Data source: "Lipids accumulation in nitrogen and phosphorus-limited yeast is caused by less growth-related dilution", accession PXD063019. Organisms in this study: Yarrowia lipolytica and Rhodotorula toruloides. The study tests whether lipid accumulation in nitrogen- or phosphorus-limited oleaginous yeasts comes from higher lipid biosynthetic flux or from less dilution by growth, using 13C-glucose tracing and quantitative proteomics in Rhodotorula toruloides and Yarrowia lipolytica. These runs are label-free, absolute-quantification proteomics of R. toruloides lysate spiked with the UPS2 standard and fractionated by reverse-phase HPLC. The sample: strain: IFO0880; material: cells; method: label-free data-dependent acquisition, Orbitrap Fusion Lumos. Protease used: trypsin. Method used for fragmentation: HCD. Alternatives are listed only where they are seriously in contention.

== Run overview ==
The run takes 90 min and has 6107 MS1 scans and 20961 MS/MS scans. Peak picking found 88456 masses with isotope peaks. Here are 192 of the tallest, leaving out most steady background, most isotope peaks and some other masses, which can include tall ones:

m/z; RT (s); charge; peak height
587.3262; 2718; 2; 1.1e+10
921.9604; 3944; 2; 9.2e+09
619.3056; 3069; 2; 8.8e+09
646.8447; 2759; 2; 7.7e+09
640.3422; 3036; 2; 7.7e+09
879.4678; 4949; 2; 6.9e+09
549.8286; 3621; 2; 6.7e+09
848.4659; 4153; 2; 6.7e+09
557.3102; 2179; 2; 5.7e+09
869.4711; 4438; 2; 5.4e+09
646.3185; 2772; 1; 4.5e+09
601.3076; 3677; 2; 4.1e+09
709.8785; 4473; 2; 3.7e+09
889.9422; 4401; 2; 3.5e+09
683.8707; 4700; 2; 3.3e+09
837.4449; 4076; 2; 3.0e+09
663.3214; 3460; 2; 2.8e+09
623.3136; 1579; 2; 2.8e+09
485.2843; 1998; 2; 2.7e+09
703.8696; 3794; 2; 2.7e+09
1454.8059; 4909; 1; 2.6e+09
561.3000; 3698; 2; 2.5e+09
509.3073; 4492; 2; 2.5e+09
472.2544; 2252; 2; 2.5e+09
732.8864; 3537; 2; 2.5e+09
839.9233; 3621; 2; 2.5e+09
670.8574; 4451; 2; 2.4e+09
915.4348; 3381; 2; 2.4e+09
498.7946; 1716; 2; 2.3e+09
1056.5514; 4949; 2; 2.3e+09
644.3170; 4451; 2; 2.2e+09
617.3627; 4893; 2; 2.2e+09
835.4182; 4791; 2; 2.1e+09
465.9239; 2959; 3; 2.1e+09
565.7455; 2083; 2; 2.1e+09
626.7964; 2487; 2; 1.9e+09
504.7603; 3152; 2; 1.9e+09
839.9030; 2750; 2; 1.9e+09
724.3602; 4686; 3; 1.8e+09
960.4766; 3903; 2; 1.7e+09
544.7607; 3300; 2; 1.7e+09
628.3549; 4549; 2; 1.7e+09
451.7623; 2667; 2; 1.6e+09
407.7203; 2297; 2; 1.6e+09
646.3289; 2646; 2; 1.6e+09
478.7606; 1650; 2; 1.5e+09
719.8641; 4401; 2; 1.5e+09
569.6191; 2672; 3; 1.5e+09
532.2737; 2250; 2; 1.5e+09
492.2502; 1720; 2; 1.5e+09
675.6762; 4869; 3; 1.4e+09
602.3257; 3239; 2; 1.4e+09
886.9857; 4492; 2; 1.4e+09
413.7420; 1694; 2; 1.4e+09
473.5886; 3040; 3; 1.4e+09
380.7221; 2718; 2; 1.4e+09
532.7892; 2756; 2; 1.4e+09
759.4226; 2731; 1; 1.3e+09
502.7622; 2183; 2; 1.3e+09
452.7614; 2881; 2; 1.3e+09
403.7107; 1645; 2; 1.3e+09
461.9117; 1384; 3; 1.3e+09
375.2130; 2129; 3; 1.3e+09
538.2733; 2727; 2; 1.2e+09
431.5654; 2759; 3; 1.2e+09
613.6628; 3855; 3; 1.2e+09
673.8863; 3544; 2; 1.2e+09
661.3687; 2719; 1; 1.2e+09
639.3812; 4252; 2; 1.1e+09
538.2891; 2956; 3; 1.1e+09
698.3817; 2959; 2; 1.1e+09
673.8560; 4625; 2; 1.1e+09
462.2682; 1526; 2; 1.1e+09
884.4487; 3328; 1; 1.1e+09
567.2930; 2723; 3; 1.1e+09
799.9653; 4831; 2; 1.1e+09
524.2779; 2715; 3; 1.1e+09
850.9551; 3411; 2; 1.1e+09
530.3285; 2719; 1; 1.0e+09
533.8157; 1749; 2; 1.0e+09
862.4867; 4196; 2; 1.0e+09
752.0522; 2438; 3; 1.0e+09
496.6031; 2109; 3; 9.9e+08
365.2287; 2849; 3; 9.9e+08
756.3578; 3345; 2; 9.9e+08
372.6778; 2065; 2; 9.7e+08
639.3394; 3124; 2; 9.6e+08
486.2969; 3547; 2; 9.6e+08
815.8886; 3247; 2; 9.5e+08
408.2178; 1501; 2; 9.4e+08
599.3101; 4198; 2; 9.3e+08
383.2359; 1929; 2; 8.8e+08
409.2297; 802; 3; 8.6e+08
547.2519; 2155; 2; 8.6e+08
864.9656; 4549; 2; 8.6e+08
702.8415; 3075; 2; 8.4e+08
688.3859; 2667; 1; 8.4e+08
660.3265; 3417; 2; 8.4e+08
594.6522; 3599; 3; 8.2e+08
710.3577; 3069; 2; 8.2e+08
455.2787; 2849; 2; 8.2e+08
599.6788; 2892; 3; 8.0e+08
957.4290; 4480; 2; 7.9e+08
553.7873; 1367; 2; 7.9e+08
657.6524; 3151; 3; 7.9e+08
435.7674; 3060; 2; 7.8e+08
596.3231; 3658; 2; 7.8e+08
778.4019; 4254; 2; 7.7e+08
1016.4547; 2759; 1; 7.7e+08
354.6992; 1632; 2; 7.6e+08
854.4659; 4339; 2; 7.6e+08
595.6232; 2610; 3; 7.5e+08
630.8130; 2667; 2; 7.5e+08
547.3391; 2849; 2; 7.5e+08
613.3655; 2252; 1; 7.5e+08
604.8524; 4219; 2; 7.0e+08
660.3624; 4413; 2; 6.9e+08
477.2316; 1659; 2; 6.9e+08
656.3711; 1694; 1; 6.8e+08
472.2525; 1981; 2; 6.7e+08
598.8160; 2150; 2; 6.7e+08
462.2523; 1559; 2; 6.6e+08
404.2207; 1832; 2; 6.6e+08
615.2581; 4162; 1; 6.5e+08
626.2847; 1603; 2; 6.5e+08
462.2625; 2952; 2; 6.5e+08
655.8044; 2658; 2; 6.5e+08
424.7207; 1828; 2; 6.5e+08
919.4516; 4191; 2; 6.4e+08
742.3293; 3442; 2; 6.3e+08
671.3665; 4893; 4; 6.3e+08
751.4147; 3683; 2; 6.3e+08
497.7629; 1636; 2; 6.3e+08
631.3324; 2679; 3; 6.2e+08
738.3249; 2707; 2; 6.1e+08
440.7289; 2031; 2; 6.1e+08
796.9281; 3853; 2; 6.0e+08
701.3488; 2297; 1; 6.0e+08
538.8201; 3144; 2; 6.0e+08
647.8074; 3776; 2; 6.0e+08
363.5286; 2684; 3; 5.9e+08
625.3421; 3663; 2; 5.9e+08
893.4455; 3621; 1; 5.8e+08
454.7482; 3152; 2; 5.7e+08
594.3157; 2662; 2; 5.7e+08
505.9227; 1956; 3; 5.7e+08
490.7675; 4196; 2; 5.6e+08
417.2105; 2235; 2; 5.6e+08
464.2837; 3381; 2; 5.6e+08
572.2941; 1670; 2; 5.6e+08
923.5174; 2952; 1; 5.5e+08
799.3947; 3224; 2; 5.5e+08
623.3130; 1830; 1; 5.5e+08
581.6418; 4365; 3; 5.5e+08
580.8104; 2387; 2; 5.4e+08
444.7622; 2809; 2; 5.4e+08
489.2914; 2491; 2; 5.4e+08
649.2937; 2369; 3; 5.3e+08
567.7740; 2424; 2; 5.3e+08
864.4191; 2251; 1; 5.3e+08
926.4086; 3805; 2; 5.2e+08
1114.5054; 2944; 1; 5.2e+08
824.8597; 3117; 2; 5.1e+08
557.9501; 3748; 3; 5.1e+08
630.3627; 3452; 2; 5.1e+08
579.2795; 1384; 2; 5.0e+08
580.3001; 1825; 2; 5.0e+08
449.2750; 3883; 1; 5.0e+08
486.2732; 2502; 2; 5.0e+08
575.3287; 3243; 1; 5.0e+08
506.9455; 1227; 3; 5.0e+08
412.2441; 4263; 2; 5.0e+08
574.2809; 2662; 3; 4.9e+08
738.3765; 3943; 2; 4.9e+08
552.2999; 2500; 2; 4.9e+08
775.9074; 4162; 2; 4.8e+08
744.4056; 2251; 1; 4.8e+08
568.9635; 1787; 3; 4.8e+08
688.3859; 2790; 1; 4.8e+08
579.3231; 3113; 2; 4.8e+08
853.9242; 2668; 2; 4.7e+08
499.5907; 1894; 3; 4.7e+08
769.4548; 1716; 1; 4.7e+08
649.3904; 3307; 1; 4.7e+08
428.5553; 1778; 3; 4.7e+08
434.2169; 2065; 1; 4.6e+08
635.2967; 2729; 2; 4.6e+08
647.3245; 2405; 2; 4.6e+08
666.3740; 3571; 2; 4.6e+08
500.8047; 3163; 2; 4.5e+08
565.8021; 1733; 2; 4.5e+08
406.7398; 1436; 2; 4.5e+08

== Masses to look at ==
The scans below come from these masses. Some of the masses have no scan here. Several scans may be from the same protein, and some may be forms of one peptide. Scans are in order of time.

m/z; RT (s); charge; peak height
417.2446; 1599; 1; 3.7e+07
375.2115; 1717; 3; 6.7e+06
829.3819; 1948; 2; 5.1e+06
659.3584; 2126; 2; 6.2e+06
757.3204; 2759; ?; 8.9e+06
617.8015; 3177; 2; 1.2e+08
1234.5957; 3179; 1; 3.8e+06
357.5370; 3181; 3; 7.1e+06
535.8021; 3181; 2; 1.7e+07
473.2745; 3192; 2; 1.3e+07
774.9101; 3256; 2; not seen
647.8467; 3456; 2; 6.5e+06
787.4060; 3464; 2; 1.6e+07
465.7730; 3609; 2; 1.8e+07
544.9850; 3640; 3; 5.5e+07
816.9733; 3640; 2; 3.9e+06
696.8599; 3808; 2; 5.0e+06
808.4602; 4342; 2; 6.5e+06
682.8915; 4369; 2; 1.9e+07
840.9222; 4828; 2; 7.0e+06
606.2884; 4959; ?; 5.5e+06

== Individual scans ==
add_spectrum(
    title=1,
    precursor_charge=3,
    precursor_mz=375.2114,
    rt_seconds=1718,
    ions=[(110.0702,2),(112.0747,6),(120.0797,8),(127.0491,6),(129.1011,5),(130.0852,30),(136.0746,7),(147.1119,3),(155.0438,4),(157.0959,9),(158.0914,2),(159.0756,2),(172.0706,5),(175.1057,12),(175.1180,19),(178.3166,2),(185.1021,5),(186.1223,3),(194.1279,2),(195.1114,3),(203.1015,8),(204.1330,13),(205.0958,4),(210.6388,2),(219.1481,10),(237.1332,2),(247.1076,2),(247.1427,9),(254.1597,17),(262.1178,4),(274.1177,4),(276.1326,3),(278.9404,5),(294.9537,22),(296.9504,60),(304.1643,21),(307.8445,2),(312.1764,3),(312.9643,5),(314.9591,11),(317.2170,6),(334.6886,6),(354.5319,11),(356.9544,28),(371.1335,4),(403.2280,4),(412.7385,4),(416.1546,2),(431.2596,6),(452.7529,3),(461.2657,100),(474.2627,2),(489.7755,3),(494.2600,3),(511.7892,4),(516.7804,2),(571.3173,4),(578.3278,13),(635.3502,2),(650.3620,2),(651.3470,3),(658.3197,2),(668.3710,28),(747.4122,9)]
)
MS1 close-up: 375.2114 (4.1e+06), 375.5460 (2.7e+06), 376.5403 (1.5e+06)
Interpreted peaks: 158.0914: y1-NH3+ | 175.1057: a2+ | 175.1180: y1+ | 203.1015: b2+ | 307.8445: y8+++ | 334.6886: y6++ | 403.2280: y3+ | 412.7385: y7++ | 452.7529: y8-NH3++ | 461.2657: y8++ | 474.2627: y4+ | 494.2600: int. PPALD | 511.7892: y9++ | 571.3173: y5+ | 650.3620: b6+ | 651.3470: y6-NH3+ | 668.3710: y6+
Putative peptide: TTPRPPALDR (secure, 99%)
From: Kinesin-like protein (FGENESH: predicted gene_3.616, A0A0K3C9B0)

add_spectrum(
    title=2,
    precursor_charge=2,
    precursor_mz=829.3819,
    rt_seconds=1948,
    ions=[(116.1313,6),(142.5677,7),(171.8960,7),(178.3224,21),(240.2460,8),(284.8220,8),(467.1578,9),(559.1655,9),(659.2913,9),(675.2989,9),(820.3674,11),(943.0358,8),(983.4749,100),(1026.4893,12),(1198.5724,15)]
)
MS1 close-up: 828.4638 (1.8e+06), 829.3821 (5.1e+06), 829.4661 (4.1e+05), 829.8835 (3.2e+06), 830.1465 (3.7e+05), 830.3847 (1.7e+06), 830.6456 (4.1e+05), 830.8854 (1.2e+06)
Interpreted peaks: 659.2913: y5+ | 675.2989: b7+ | 820.3674: precursor-H2O++ | 983.4749: y8+ | 1198.5724: y10+
Putative peptide: VGTSDSQPVQC[+125.0477]GQAR (uncertain, 60%)
From: Proteophosphoglycan ppg4 (FGENESH: predicted gene_3.478, A0A0K3CG42), if the peptide is right

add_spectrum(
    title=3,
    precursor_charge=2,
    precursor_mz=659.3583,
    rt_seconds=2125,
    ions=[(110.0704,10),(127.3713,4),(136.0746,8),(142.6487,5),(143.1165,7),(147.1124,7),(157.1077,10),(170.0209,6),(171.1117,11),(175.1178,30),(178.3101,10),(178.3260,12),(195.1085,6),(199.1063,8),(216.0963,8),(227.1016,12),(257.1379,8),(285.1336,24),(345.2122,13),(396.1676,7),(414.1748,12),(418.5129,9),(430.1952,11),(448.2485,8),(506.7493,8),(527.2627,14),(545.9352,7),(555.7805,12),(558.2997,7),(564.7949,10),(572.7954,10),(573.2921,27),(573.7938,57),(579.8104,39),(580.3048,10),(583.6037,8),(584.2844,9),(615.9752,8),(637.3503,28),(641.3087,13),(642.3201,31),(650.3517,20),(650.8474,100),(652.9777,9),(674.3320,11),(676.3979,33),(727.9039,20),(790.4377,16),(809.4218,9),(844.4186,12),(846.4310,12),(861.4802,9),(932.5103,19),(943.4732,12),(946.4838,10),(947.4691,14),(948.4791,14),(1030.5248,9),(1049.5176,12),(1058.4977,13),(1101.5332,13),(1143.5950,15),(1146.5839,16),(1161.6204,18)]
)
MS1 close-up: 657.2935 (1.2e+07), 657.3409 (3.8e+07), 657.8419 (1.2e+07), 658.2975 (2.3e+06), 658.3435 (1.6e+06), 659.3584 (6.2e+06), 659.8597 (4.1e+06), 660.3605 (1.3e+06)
Interpreted peaks: 157.1077: y1-H2O+ | 175.1178: y1+ | 506.7493: b9-H2O++ | 572.7954: y10-NH3++ | 642.3201: b5+ | 650.3517: precursor-H2O++ | 650.8474: precursor-NH3++ | 676.3979: y6+ | 844.4186: b7+ | 943.4732: b8+ | 1030.5248: b9+ | 1143.5950: b10+ | 1161.6204: y10+
Putative peptide: RQLEDTTVSLR (secure, 99%)
From: Kinesin-like protein (FGENESH: predicted gene_3.616, A0A0K3C9B0)

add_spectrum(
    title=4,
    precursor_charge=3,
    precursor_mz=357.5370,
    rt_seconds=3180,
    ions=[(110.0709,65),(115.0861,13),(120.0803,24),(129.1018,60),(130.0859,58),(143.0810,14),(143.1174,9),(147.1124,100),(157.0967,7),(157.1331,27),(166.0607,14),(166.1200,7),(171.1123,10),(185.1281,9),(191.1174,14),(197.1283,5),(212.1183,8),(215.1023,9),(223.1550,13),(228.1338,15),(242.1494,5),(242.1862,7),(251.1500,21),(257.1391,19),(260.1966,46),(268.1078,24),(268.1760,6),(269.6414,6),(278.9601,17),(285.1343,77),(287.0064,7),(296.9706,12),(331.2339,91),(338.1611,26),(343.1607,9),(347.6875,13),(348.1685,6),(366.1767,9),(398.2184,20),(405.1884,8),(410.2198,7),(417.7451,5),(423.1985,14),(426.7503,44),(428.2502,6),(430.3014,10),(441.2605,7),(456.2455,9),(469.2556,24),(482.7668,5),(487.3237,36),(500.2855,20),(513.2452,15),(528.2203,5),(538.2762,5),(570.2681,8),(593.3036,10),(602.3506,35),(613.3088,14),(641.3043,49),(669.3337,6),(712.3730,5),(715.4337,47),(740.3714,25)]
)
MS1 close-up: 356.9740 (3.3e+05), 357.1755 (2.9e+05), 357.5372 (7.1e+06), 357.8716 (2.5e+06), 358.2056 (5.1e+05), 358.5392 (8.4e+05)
Interpreted peaks: 110.0709: imm. H | 120.0803: imm. F | 129.1018: y1-H2O+ | 130.0859: y1-NH3+ | 143.1174: int. VA-CO | 147.1124: y1+ | 157.0967: int. GV | 157.1331: int. AL-CO | 166.1200: y3++ | 171.1123: int. VA | 185.1281: int. AL | 191.1174: a2+ | 223.1550: int. HL-CO | 228.1338: int. GVA | 242.1862: y2-H2O+ | 251.1500: int. HL | 257.1391: int. FH-CO | 260.1966: y2+ | 285.1343: int. FH | 331.2339: y3+ | 338.1611: b3-H2O+ | 343.1607: int. N[+0.9840]GVA | 366.1767: int. HLN[+0.9840] | 398.2184: int. FHL | 423.1985: int. HLN[+0.9840]G | 426.7503: y8++ | 430.3014: y4+ | 441.2605: a4+ | 469.2556: b4+ | 487.3237: y5+ | 500.2855: y9++ | 513.2452: int. FHLN[+0.9840] | 602.3506: y6+ | 613.3088: a6+ | 641.3043: b6+ | 712.3730: a7+ | 715.4337: y7+ | 740.3714: b7+
Putative peptide: AFHLN[+0.9840]GVALK (secure, 99%)
From: Malic enzyme (AAT19DRAFT_12761, A0A2T0ACK8)

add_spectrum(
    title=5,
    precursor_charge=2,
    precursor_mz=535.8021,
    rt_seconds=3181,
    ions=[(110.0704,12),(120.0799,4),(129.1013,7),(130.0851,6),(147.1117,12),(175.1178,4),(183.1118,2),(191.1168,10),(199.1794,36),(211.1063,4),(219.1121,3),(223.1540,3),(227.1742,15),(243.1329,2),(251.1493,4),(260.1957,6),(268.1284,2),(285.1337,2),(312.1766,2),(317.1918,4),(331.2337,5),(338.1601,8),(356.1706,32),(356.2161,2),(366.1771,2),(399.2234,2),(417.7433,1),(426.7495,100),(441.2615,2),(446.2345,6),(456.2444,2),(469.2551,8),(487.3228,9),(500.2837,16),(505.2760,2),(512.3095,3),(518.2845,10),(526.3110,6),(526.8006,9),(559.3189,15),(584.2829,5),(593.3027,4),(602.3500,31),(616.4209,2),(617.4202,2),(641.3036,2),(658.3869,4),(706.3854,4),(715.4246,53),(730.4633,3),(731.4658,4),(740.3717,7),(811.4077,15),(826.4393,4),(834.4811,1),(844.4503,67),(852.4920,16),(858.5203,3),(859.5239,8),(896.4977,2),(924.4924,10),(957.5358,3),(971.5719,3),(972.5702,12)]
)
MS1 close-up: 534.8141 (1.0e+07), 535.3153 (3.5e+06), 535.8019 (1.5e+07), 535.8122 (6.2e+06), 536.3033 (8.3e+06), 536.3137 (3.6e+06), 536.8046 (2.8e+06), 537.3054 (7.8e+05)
Same neutral mass as scan 4, in a different charge state and at about the same time. The peaks in common include that scan's b7+, y1+, y2+, y3+, y5+, y6+, y8++ and y9++.
Interpreted peaks: 110.0704: imm. H | 120.0799: imm. F | 129.1013: y1-H2O+ | 130.0851: y1-NH3+ | 147.1117: y1+ | 191.1168: a2+ | 219.1121: b2+ | 223.1540: int. HL-CO | 251.1493: int. HL | 260.1957: y2+ | 285.1337: int. FH | 331.2337: y3+ | 338.1601: b3-H2O+ | 356.1706: b3+ | 366.1771: int. HLN[+0.9840] | 426.7495: y8++ | 441.2615: a4+ | 469.2551: b4+ | 487.3228: y5+ | 500.2837: y9++ | 526.8006: precursor-H2O++ | 584.2829: b5+ | 602.3500: y6+ | 641.3036: b6+ | 740.3717: b7+ | 811.4077: b8+ | 852.4920: y8+ | 896.4977: a9+ | 924.4924: b9+
Putative peptide: AFHLN[+0.9840]GVALK (secure, 99%)
From: Malic enzyme (AAT19DRAFT_12761, A0A2T0ACK8)

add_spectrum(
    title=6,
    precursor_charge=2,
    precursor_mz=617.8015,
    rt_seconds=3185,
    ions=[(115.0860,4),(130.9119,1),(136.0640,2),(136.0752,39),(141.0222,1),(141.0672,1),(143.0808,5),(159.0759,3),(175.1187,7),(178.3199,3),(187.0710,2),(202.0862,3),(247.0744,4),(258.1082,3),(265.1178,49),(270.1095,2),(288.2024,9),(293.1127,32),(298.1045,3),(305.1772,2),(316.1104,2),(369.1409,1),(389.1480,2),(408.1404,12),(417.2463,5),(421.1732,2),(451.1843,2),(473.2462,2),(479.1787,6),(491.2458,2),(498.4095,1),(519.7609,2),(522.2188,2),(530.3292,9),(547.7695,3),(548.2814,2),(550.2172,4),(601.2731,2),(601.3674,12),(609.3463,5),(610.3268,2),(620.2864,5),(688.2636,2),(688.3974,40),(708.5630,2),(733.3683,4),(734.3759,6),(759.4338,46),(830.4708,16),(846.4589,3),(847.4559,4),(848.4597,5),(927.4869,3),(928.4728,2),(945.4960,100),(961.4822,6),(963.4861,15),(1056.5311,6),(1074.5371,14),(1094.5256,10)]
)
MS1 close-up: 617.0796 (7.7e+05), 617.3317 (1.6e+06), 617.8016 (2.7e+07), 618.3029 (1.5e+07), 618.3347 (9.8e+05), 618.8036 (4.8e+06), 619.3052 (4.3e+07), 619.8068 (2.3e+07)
Interpreted peaks: 115.0860: a2+ | 143.0808: b2+ | 389.1480: b4+ | 491.2458: y4+ | 620.2864: y5+ | 733.3683: y6+ | 846.4589: y7+ | 961.4822: y8+
Putative peptide: AAMDLLEQTDK (probable, 90%)
From: Large ribosomal subunit protein mL40 (FGENESH: predicted gene_5.458, A0A0K3CEQ8)

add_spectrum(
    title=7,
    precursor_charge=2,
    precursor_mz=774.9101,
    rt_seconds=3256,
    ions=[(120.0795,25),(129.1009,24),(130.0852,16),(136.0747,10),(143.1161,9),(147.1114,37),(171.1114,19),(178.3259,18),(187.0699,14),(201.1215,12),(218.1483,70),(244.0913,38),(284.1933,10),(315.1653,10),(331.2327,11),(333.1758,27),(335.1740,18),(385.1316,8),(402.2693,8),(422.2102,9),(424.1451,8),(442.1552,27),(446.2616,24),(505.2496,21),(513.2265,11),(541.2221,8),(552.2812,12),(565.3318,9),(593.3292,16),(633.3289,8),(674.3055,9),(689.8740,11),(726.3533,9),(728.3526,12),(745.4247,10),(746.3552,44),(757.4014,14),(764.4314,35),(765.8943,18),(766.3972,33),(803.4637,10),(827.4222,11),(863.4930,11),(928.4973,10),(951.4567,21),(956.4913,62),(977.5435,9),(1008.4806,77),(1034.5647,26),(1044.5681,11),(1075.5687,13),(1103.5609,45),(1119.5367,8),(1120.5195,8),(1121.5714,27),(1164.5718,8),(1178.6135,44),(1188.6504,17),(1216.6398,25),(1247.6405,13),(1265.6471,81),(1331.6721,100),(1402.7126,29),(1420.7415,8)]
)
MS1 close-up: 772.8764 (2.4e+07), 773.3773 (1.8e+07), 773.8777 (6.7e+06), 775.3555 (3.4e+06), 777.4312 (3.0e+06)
Interpreted peaks: 120.0795: imm. F | 129.1009: y1-H2O+ | 130.0852: y1-NH3+ | 136.0747: imm. Y | 147.1114: y1+ | 187.0699: int. DA | 201.1215: y2-NH3+ | 218.1483: y2+ | 315.1653: y3-H2O+ | 333.1758: y3+ | 422.2102: b8++ | 446.2616: y4+ | 505.2496: b4+ | 552.2812: b10++ | 593.3292: y5+ | 728.3526: b7-H2O+ | 746.3552: b7+ | 765.8943: precursor-H2O++ | 766.3972: precursor-NH3++ | 803.4637: y7+ | 928.4973: a9+ | 956.4913: b9+ | 1044.5681: y10+ | 1075.5687: a10+ | 1103.5609: b10+ | 1188.6504: a11+ | 1216.6398: b11+ | 1331.6721: b12+ | 1402.7126: b13+
Putative peptide: RYNAPGSPLFLDAK (secure, 99%)
From: BY PROTMAP: gi|342321581|gb|EGU13514.1| Methionine aminopeptidase [Rhodotorula glutinis ATCC 204091] (FGENESH: predicted gene_8.169, A0A0K3CHN0)

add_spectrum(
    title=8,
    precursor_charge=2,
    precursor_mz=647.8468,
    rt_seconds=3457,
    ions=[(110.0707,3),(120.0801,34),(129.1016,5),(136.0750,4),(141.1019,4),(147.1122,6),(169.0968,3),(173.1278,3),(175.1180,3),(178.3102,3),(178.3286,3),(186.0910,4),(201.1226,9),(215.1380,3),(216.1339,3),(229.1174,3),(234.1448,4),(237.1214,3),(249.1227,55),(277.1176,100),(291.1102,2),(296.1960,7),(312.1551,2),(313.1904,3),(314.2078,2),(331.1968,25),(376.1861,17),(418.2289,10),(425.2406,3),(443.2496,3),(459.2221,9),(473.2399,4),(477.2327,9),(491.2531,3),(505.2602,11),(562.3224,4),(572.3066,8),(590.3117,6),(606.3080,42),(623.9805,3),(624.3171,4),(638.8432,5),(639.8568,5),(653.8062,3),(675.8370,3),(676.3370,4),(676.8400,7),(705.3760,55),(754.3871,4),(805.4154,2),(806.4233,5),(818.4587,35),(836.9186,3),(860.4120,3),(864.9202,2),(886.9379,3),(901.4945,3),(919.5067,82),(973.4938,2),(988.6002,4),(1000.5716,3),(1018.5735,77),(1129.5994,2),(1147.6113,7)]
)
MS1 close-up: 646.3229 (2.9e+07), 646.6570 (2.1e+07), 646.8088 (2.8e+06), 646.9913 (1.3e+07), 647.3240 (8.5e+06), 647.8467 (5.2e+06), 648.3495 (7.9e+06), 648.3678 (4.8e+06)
Interpreted peaks: 120.0801: imm. F | 129.1016: y1-H2O+ | 147.1122: y1+ | 173.1278: int. VT-CO | 201.1226: int. VT | 215.1380: int. TL | 216.1339: y2-H2O+ | 229.1174: int. EV | 234.1448: y2+ | 249.1227: a2+ | 277.1176: b2+ | 296.1960: int. VTL-H2O | 314.2078: int. VTL | 331.1968: y3+ | 376.1861: b3+ | 418.2289: y4+ | 443.2496: int. EVTL | 459.2221: b4-H2O+ | 477.2327: b4+ | 505.2602: y5+ | 562.3224: a5+ | 572.3066: b5-H2O+ | 590.3117: b5+ | 606.3080: y6+ | 638.8432: precursor-H2O++ | 705.3760: y7+ | 818.4587: y8+ | 901.4945: y9-H2O+ | 919.5067: y9+ | 1000.5716: y10-H2O+ | 1018.5735: y10+ | 1129.5994: y11-H2O+ | 1147.6113: y11+
Putative peptide: FEVTLVTSSPSK (secure, 99%)
From: BY PROTMAP: gi|342321581|gb|EGU13514.1| Methionine aminopeptidase [Rhodotorula glutinis ATCC 204091] (FGENESH: predicted gene_8.169, A0A0K3CHN0)

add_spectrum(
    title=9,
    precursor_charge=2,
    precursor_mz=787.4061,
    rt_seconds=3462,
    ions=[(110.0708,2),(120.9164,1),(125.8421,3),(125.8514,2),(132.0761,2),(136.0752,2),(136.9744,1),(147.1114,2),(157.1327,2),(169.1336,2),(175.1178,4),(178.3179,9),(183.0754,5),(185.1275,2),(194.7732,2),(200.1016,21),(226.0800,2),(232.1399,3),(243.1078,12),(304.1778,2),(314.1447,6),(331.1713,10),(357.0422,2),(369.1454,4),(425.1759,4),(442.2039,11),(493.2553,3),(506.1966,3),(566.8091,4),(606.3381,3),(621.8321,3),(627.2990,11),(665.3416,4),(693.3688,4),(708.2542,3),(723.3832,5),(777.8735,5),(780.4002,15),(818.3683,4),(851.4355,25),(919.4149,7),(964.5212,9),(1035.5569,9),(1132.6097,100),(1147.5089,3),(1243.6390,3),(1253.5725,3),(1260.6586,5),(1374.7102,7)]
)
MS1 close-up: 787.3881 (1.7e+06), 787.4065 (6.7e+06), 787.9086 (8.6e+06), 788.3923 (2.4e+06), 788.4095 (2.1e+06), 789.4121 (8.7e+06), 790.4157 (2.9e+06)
Interpreted peaks: 157.1327: int. AI-CO | 175.1178: y1+ | 183.0754: b2-NH3+ | 185.1275: int. AI | 200.1016: b2+ | 232.1399: y2+ | 243.1078: int. QN | 314.1447: b3+ | 425.1759: b4-NH3+ | 442.2039: b4+ | 493.2553: y4+ | 566.8091: y11++ | 606.3381: y5+ | 621.8321: y12-H2O++ | 693.3688: y6+ | 723.3832: b7+ | 780.4002: y7+ | 851.4355: y8+ | 964.5212: y9+ | 1035.5569: y10+ | 1132.6097: y11+ | 1243.6390: y12-NH3+ | 1260.6586: y12+ | 1374.7102: y13+
Putative peptide: AQNQPAIASSLNFGR (secure, 99%)
From: Kinesin-like protein (FGENESH: predicted gene_3.616, A0A0K3C9B0)

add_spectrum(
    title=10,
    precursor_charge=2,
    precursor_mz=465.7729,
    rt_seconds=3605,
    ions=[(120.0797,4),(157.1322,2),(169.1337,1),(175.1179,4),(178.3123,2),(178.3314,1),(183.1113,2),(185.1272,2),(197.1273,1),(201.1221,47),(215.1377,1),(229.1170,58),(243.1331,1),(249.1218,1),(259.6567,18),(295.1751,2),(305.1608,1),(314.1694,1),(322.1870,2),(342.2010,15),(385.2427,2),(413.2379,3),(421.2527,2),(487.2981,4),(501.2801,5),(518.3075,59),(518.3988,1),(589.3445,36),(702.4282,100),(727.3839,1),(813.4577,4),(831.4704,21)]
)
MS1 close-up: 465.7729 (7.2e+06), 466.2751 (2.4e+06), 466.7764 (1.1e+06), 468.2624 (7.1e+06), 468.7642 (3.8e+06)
Interpreted peaks: 120.0797: imm. F | 157.1322: int. LA-CO | 169.1337: int. PV-CO | 175.1179: y1+ | 185.1272: int. LA | 197.1273: int. PV | 201.1221: a2+ | 215.1377: int. EL-CO | 229.1170: b2+ | 243.1331: int. EL | 259.6567: y4++ | 295.1751: y5++ | 305.1608: y2-NH3+ | 314.1694: int. ELA | 322.1870: y2+ | 342.2010: b3+ | 385.2427: a4+ | 413.2379: b4+ | 421.2527: y3+ | 501.2801: y4-NH3+ | 518.3075: y4+ | 589.3445: y5+ | 702.4282: y6+ | 813.4577: y7-H2O+ | 831.4704: y7+
Putative peptide: VELAPVFR (secure, 99%)
From: BY PROTMAP: gi|342321581|gb|EGU13514.1| Methionine aminopeptidase [Rhodotorula glutinis ATCC 204091] (FGENESH: predicted gene_8.169, A0A0K3CHN0)

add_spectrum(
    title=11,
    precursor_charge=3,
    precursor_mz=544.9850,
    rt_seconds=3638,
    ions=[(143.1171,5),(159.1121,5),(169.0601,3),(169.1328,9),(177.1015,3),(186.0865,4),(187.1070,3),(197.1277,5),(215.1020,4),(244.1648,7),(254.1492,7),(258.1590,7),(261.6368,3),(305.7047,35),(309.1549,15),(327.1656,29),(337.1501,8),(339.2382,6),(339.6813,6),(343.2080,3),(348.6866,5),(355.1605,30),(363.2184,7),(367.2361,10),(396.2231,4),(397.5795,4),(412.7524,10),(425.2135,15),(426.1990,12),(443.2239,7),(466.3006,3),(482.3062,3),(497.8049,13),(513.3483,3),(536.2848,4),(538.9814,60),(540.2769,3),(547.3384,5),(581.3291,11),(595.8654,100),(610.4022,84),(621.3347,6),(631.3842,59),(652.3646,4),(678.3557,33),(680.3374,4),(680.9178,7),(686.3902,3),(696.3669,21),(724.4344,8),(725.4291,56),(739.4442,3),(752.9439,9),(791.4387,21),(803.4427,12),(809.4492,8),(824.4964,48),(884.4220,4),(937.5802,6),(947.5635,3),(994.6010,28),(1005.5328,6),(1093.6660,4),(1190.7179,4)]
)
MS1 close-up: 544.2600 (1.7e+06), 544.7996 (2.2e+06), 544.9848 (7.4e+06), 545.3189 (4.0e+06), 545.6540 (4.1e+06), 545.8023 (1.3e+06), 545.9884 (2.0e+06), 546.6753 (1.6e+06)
Interpreted peaks: 159.1121: int. SV-CO | 169.0601: b2-NH3+ | 169.1328: int. PV-CO | 186.0865: b2+ | 187.1070: int. SV | 197.1277: int. PV | 215.1020: int. VD | 244.1648: y2+ | 254.1492: int. PVG | 305.7047: y5++ | 355.1605: b4-NH3+ | 363.2184: y6++ | 367.2361: int. VAPV | 412.7524: y7++ | 425.2135: b5-H2O+ | 426.1990: b5-NH3+ | 443.2239: b5+ | 466.3006: int. PVGIV | 497.8049: y9++ | 513.3483: y4+ | 538.9814: precursor-H2O+++ | 540.2769: b6+ | 547.3384: y10++ | 581.3291: int. PVGIVD | 595.8654: y11++ | 610.4022: y5+ | 621.3347: b7-H2O+ | 631.3842: y12++ | 678.3557: b8-H2O+ | 680.9178: y13++ | 686.3902: b14-H2O++ | 696.3669: b8+ | 724.4344: y14++ | 725.4291: y6+ | 752.9439: y15++ | 791.4387: b9-H2O+ | 809.4492: b9+ | 824.4964: y7+ | 937.5802: y8+ | 994.6010: y9+ | 1005.5328: b11-H2O+ | 1093.6660: y10+ | 1190.7179: y11+
Putative peptide: QGSVAPVGIVDPLRPK (secure, 99%)
From: BY PROTMAP: gi|342321581|gb|EGU13514.1| Methionine aminopeptidase [Rhodotorula glutinis ATCC 204091] (FGENESH: predicted gene_8.169, A0A0K3CHN0)

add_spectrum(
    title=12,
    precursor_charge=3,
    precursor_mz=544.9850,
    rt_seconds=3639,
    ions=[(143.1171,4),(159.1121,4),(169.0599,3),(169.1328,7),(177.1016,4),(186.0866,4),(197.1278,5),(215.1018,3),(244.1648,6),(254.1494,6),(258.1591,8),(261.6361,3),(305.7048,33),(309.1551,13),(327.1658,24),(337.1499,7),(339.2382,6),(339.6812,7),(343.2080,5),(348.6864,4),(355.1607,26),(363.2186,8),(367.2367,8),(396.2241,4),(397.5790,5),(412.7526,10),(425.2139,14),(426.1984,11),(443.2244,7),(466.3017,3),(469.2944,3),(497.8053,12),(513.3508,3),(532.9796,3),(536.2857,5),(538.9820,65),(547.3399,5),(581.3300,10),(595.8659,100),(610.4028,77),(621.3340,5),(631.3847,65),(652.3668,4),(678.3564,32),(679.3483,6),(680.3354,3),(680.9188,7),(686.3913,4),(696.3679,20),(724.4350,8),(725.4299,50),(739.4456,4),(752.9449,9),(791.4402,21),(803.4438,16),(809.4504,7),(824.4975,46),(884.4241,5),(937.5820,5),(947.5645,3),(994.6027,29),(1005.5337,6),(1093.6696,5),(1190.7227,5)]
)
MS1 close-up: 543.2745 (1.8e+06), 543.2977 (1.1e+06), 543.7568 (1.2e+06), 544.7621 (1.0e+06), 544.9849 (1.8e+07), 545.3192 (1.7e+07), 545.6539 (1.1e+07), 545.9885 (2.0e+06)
The same precursor as scan 11 and at about the same time. Recurring here: scan 11's y10+, y10++, y11+, y11++, y12++, y13++, y14++ and y15++.
Interpreted peaks: 169.0599: b2-NH3+ | 169.1328: int. PV-CO | 186.0866: b2+ | 197.1278: int. PV | 215.1018: int. VD | 244.1648: y2+ | 254.1494: int. PVG | 305.7048: y5++ | 355.1607: b4-NH3+ | 363.2186: y6++ | 367.2367: int. VAPV | 412.7526: y7++ | 425.2139: b5-H2O+ | 426.1984: b5-NH3+ | 443.2244: b5+ | 466.3017: int. PVGIV | 469.2944: y8++ | 497.8053: y9++ | 513.3508: y4+ | 538.9820: precursor-H2O+++ | 547.3399: y10++ | 581.3300: int. PVGIVD | 595.8659: y11++ | 610.4028: y5+ | 621.3340: b7-H2O+ | 631.3847: y12++ | 678.3564: b8-H2O+ | 680.9188: y13++ | 686.3913: b14-H2O++ | 696.3679: b8+ | 724.4350: y14++ | 725.4299: y6+ | 752.9449: y15++ | 791.4402: b9-H2O+ | 809.4504: b9+ | 824.4975: y7+ | 937.5820: y8+ | 994.6027: y9+ | 1005.5337: b11-H2O+ | 1093.6696: y10+ | 1190.7227: y11+
Putative peptide: QGSVAPVGIVDPLRPK (secure, 99%)
From: BY PROTMAP: gi|342321581|gb|EGU13514.1| Methionine aminopeptidase [Rhodotorula glutinis ATCC 204091] (FGENESH: predicted gene_8.169, A0A0K3CHN0)

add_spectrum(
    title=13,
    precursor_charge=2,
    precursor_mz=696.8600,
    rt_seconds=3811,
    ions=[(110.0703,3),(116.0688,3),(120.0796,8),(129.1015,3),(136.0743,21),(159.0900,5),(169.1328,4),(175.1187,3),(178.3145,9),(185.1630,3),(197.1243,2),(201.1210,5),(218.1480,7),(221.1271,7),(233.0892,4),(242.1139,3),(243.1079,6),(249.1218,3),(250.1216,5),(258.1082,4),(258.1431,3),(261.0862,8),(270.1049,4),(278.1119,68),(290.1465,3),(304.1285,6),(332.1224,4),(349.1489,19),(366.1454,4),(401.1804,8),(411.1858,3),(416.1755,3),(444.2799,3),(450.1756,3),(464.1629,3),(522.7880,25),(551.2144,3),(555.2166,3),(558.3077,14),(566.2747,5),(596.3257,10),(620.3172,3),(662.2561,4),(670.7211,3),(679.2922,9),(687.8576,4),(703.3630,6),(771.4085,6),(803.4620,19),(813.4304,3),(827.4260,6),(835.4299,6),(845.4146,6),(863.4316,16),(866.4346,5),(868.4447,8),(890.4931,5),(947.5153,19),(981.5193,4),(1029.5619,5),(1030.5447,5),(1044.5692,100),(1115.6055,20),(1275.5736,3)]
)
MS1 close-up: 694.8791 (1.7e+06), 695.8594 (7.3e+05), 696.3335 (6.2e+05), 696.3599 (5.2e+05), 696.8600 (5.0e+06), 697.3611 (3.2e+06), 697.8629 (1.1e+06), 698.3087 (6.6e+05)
Against scan 7, the neutral mass is about 156.10 Da lighter. Recurring here: that scan's y2+, y7+ and y10+. Moved by the same mass: scan 7's b4+ to 349.1489 (b3+ here).
Interpreted peaks: 120.0796: imm. F | 129.1015: y1-H2O+ | 136.0743: imm. Y | 201.1210: y2-NH3+ | 218.1480: y2+ | 242.1139: int. PGS | 261.0862: b2-NH3+ | 278.1119: b2+ | 332.1224: b3-NH3+ | 349.1489: b3+ | 522.7880: y10++ | 558.3077: y11++ | 687.8576: precursor-H2O++ | 803.4620: y7+ | 890.4931: y8+ | 947.5153: y9+ | 1044.5692: y10+ | 1115.6055: y11+
Putative peptide: YNAPGSPLFLDAK (secure, 99%)
From: BY PROTMAP: gi|342321581|gb|EGU13514.1| Methionine aminopeptidase [Rhodotorula glutinis ATCC 204091] (FGENESH: predicted gene_8.169, A0A0K3CHN0)

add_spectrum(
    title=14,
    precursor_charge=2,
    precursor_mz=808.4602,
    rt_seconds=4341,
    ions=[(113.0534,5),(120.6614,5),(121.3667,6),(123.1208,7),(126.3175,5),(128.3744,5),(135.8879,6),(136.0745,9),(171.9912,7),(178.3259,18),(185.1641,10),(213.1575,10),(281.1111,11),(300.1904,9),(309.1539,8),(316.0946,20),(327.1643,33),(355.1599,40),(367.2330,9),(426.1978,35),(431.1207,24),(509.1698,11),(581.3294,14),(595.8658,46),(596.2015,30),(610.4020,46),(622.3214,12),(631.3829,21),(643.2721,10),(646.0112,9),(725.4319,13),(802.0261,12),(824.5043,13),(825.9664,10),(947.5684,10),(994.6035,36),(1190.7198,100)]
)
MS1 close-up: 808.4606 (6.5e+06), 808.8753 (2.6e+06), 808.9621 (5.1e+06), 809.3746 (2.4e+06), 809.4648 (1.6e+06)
Compared with scan 11, the neutral mass is about 17.03 Da lighter. Recurring here: that scan's y5+, y6+, y7+, y9+, y11+, y11++ and y12++. Moved by the same mass: that scan's b5+ to 426.1978.
Interpreted peaks: 185.1641: int. IV-CO | 213.1575: int. IV | 327.1643: a4+ | 355.1599: b4+ | 367.2330: int. VAPV | 426.1978: b5+ | 581.3294: int. PVGIVD | 595.8658: y11++ | 610.4020: y5+ | 622.3214: b7+ | 631.3829: y12++ | 725.4319: y6+ | 824.5043: y7+ | 994.6035: y9+ | 1190.7198: y11+
Putative peptide: [-17.0265]-QGSVAPVGIVDPLRPK (probable, 90%)
From: BY PROTMAP: gi|342321581|gb|EGU13514.1| Methionine aminopeptidase [Rhodotorula glutinis ATCC 204091] (FGENESH: predicted gene_8.169, A0A0K3CHN0)

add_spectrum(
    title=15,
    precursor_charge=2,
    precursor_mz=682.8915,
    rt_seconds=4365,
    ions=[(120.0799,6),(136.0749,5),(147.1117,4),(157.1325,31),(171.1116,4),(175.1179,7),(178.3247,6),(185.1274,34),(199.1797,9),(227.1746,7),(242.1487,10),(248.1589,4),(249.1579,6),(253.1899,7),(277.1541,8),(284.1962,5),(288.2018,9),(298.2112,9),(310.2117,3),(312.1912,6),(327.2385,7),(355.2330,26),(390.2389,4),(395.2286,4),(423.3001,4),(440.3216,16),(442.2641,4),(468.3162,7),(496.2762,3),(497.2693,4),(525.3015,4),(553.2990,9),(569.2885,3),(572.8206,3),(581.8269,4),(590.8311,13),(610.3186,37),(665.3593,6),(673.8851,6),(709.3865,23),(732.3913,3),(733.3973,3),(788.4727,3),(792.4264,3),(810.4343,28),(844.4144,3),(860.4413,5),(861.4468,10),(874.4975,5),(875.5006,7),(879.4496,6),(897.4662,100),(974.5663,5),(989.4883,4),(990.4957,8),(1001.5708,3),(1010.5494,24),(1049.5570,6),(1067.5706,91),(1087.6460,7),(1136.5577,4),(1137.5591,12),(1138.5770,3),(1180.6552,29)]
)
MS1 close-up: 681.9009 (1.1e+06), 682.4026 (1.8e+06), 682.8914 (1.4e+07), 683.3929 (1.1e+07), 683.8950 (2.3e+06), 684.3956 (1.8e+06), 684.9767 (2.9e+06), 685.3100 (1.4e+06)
Interpreted peaks: 120.0799: imm. F | 147.1117: y1+ | 157.1325: a2+ | 171.1116: int. LG | 185.1274: b2+ | 199.1797: int. LL-CO | 227.1746: int. LL | 248.1589: y2+ | 284.1962: int. LLG | 298.2112: b3+ | 327.2385: a4+ | 355.2330: b4+ | 395.2286: y3+ | 440.3216: a5+ | 468.3162: b5+ | 496.2762: y4+ | 497.2693: y10-NH3++ | 553.2990: y5+ | 581.8269: y12-H2O++ | 590.8311: y12++ | 610.3186: y6+ | 673.8851: precursor-H2O++ | 709.3865: y7+ | 792.4264: y8-H2O+ | 810.4343: y8+ | 879.4496: y9-H2O+ | 897.4662: y9+ | 1010.5494: y10+ | 1049.5570: y11-H2O+ | 1067.5706: y11+ | 1180.6552: y12+
Putative peptide: ALLGLSTVGGTFTK (secure, 99%)
From: Malic enzyme (AAT19DRAFT_12761, A0A2T0ACK8)

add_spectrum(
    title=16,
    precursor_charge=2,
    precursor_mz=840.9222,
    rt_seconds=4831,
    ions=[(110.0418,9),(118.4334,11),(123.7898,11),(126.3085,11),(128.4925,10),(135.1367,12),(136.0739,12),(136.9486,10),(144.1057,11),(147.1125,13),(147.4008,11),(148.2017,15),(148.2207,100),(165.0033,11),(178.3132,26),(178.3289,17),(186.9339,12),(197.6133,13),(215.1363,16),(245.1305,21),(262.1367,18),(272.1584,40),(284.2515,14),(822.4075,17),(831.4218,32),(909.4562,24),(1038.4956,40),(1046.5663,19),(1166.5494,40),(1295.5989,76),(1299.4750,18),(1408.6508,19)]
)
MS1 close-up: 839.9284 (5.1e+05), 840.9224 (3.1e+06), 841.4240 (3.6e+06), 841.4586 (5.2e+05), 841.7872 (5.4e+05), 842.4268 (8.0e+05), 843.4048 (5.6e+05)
Interpreted peaks: 136.0739: imm. Y | 147.1125: y1+ | 215.1363: int. TL | 262.1367: y2+ | 272.1584: b3+ | 831.4218: precursor-H2O++ | 909.4562: y7+ | 1038.4956: y8+ | 1166.5494: y9+ | 1295.5989: y10+
Putative peptide: LGTLEQEYEELLDK with an M+1 precursor (secure, 99%)
From: Kinesin-like protein (FGENESH: predicted gene_3.616, A0A0K3C9B0)

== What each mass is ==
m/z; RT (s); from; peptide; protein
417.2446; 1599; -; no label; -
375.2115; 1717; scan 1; TTPRPPALDR; Kinesin-like protein (A0A0K3C9B0)
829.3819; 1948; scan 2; VGTSDSQPVQC[+125.0477]GQAR (uncertain); Proteophosphoglycan ppg4 (A0A0K3CG42), if the peptide is right
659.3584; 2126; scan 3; RQLEDTTVSLR; Kinesin-like protein (A0A0K3C9B0)
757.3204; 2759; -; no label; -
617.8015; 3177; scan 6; AAMDLLEQTDK; Large ribosomal subunit protein mL40 (A0A0K3CEQ8)
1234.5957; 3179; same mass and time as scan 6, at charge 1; AAMDLLEQTDK; Large ribosomal subunit protein mL40 (A0A0K3CEQ8)
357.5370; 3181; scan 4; AFHLN[+0.9840]GVALK; Malic enzyme (A0A2T0ACK8)
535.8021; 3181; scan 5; AFHLN[+0.9840]GVALK; Malic enzyme (A0A2T0ACK8)
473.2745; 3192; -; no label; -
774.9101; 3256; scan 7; RYNAPGSPLFLDAK; BY PROTMAP: gi|342321581|gb|EGU13514.1| Methionine aminopeptidase [Rhodotorula glutinis ATCC 204091] (A0A0K3CHN0)
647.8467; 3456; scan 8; FEVTLVTSSPSK; BY PROTMAP: gi|342321581|gb|EGU13514.1| Methionine aminopeptidase [Rhodotorula glutinis ATCC 204091] (A0A0K3CHN0)
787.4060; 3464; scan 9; AQNQPAIASSLNFGR; Kinesin-like protein (A0A0K3C9B0)
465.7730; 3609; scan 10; VELAPVFR; BY PROTMAP: gi|342321581|gb|EGU13514.1| Methionine aminopeptidase [Rhodotorula glutinis ATCC 204091] (A0A0K3CHN0)
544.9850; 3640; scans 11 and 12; QGSVAPVGIVDPLRPK; BY PROTMAP: gi|342321581|gb|EGU13514.1| Methionine aminopeptidase [Rhodotorula glutinis ATCC 204091] (A0A0K3CHN0)
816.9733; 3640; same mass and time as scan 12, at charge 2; QGSVAPVGIVDPLRPK; BY PROTMAP: gi|342321581|gb|EGU13514.1| Methionine aminopeptidase [Rhodotorula glutinis ATCC 204091] (A0A0K3CHN0)
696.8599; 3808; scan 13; YNAPGSPLFLDAK; BY PROTMAP: gi|342321581|gb|EGU13514.1| Methionine aminopeptidase [Rhodotorula glutinis ATCC 204091] (A0A0K3CHN0)
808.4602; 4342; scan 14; [-17.0265]-QGSVAPVGIVDPLRPK; BY PROTMAP: gi|342321581|gb|EGU13514.1| Methionine aminopeptidase [Rhodotorula glutinis ATCC 204091] (A0A0K3CHN0)
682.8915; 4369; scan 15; ALLGLSTVGGTFTK; Malic enzyme (A0A2T0ACK8)
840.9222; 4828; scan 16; LGTLEQEYEELLDK with an M+1 precursor; Kinesin-like protein (A0A0K3C9B0)
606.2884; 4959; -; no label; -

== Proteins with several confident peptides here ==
- Scans 1, 3, 9 and 16: 4 peptides of Kinesin-like protein (FGENESH: predicted gene_3.616, A0A0K3C9B0). These scans cover residues 424-433, 622-632, 659-672 and 903-917 of its 951 residues.
- Scans 4, 5 and 15: 2 peptides of Malic enzyme (AAT19DRAFT_12761, A0A2T0ACK8). These scans cover residues 287-296 and 382-395 of its 566 residues.
- Scans 7, 8, 10, 11, 12, 13 and 14: 5 peptides of BY PROTMAP: gi|342321581|gb|EGU13514.1| Methionine aminopeptidase [Rhodotorula glutinis ATCC 204091] (FGENESH: predicted gene_8.169, A0A0K3CHN0). These scans cover residues 177-190, 430-445, 556-567 and 595-602 of its 712 residues.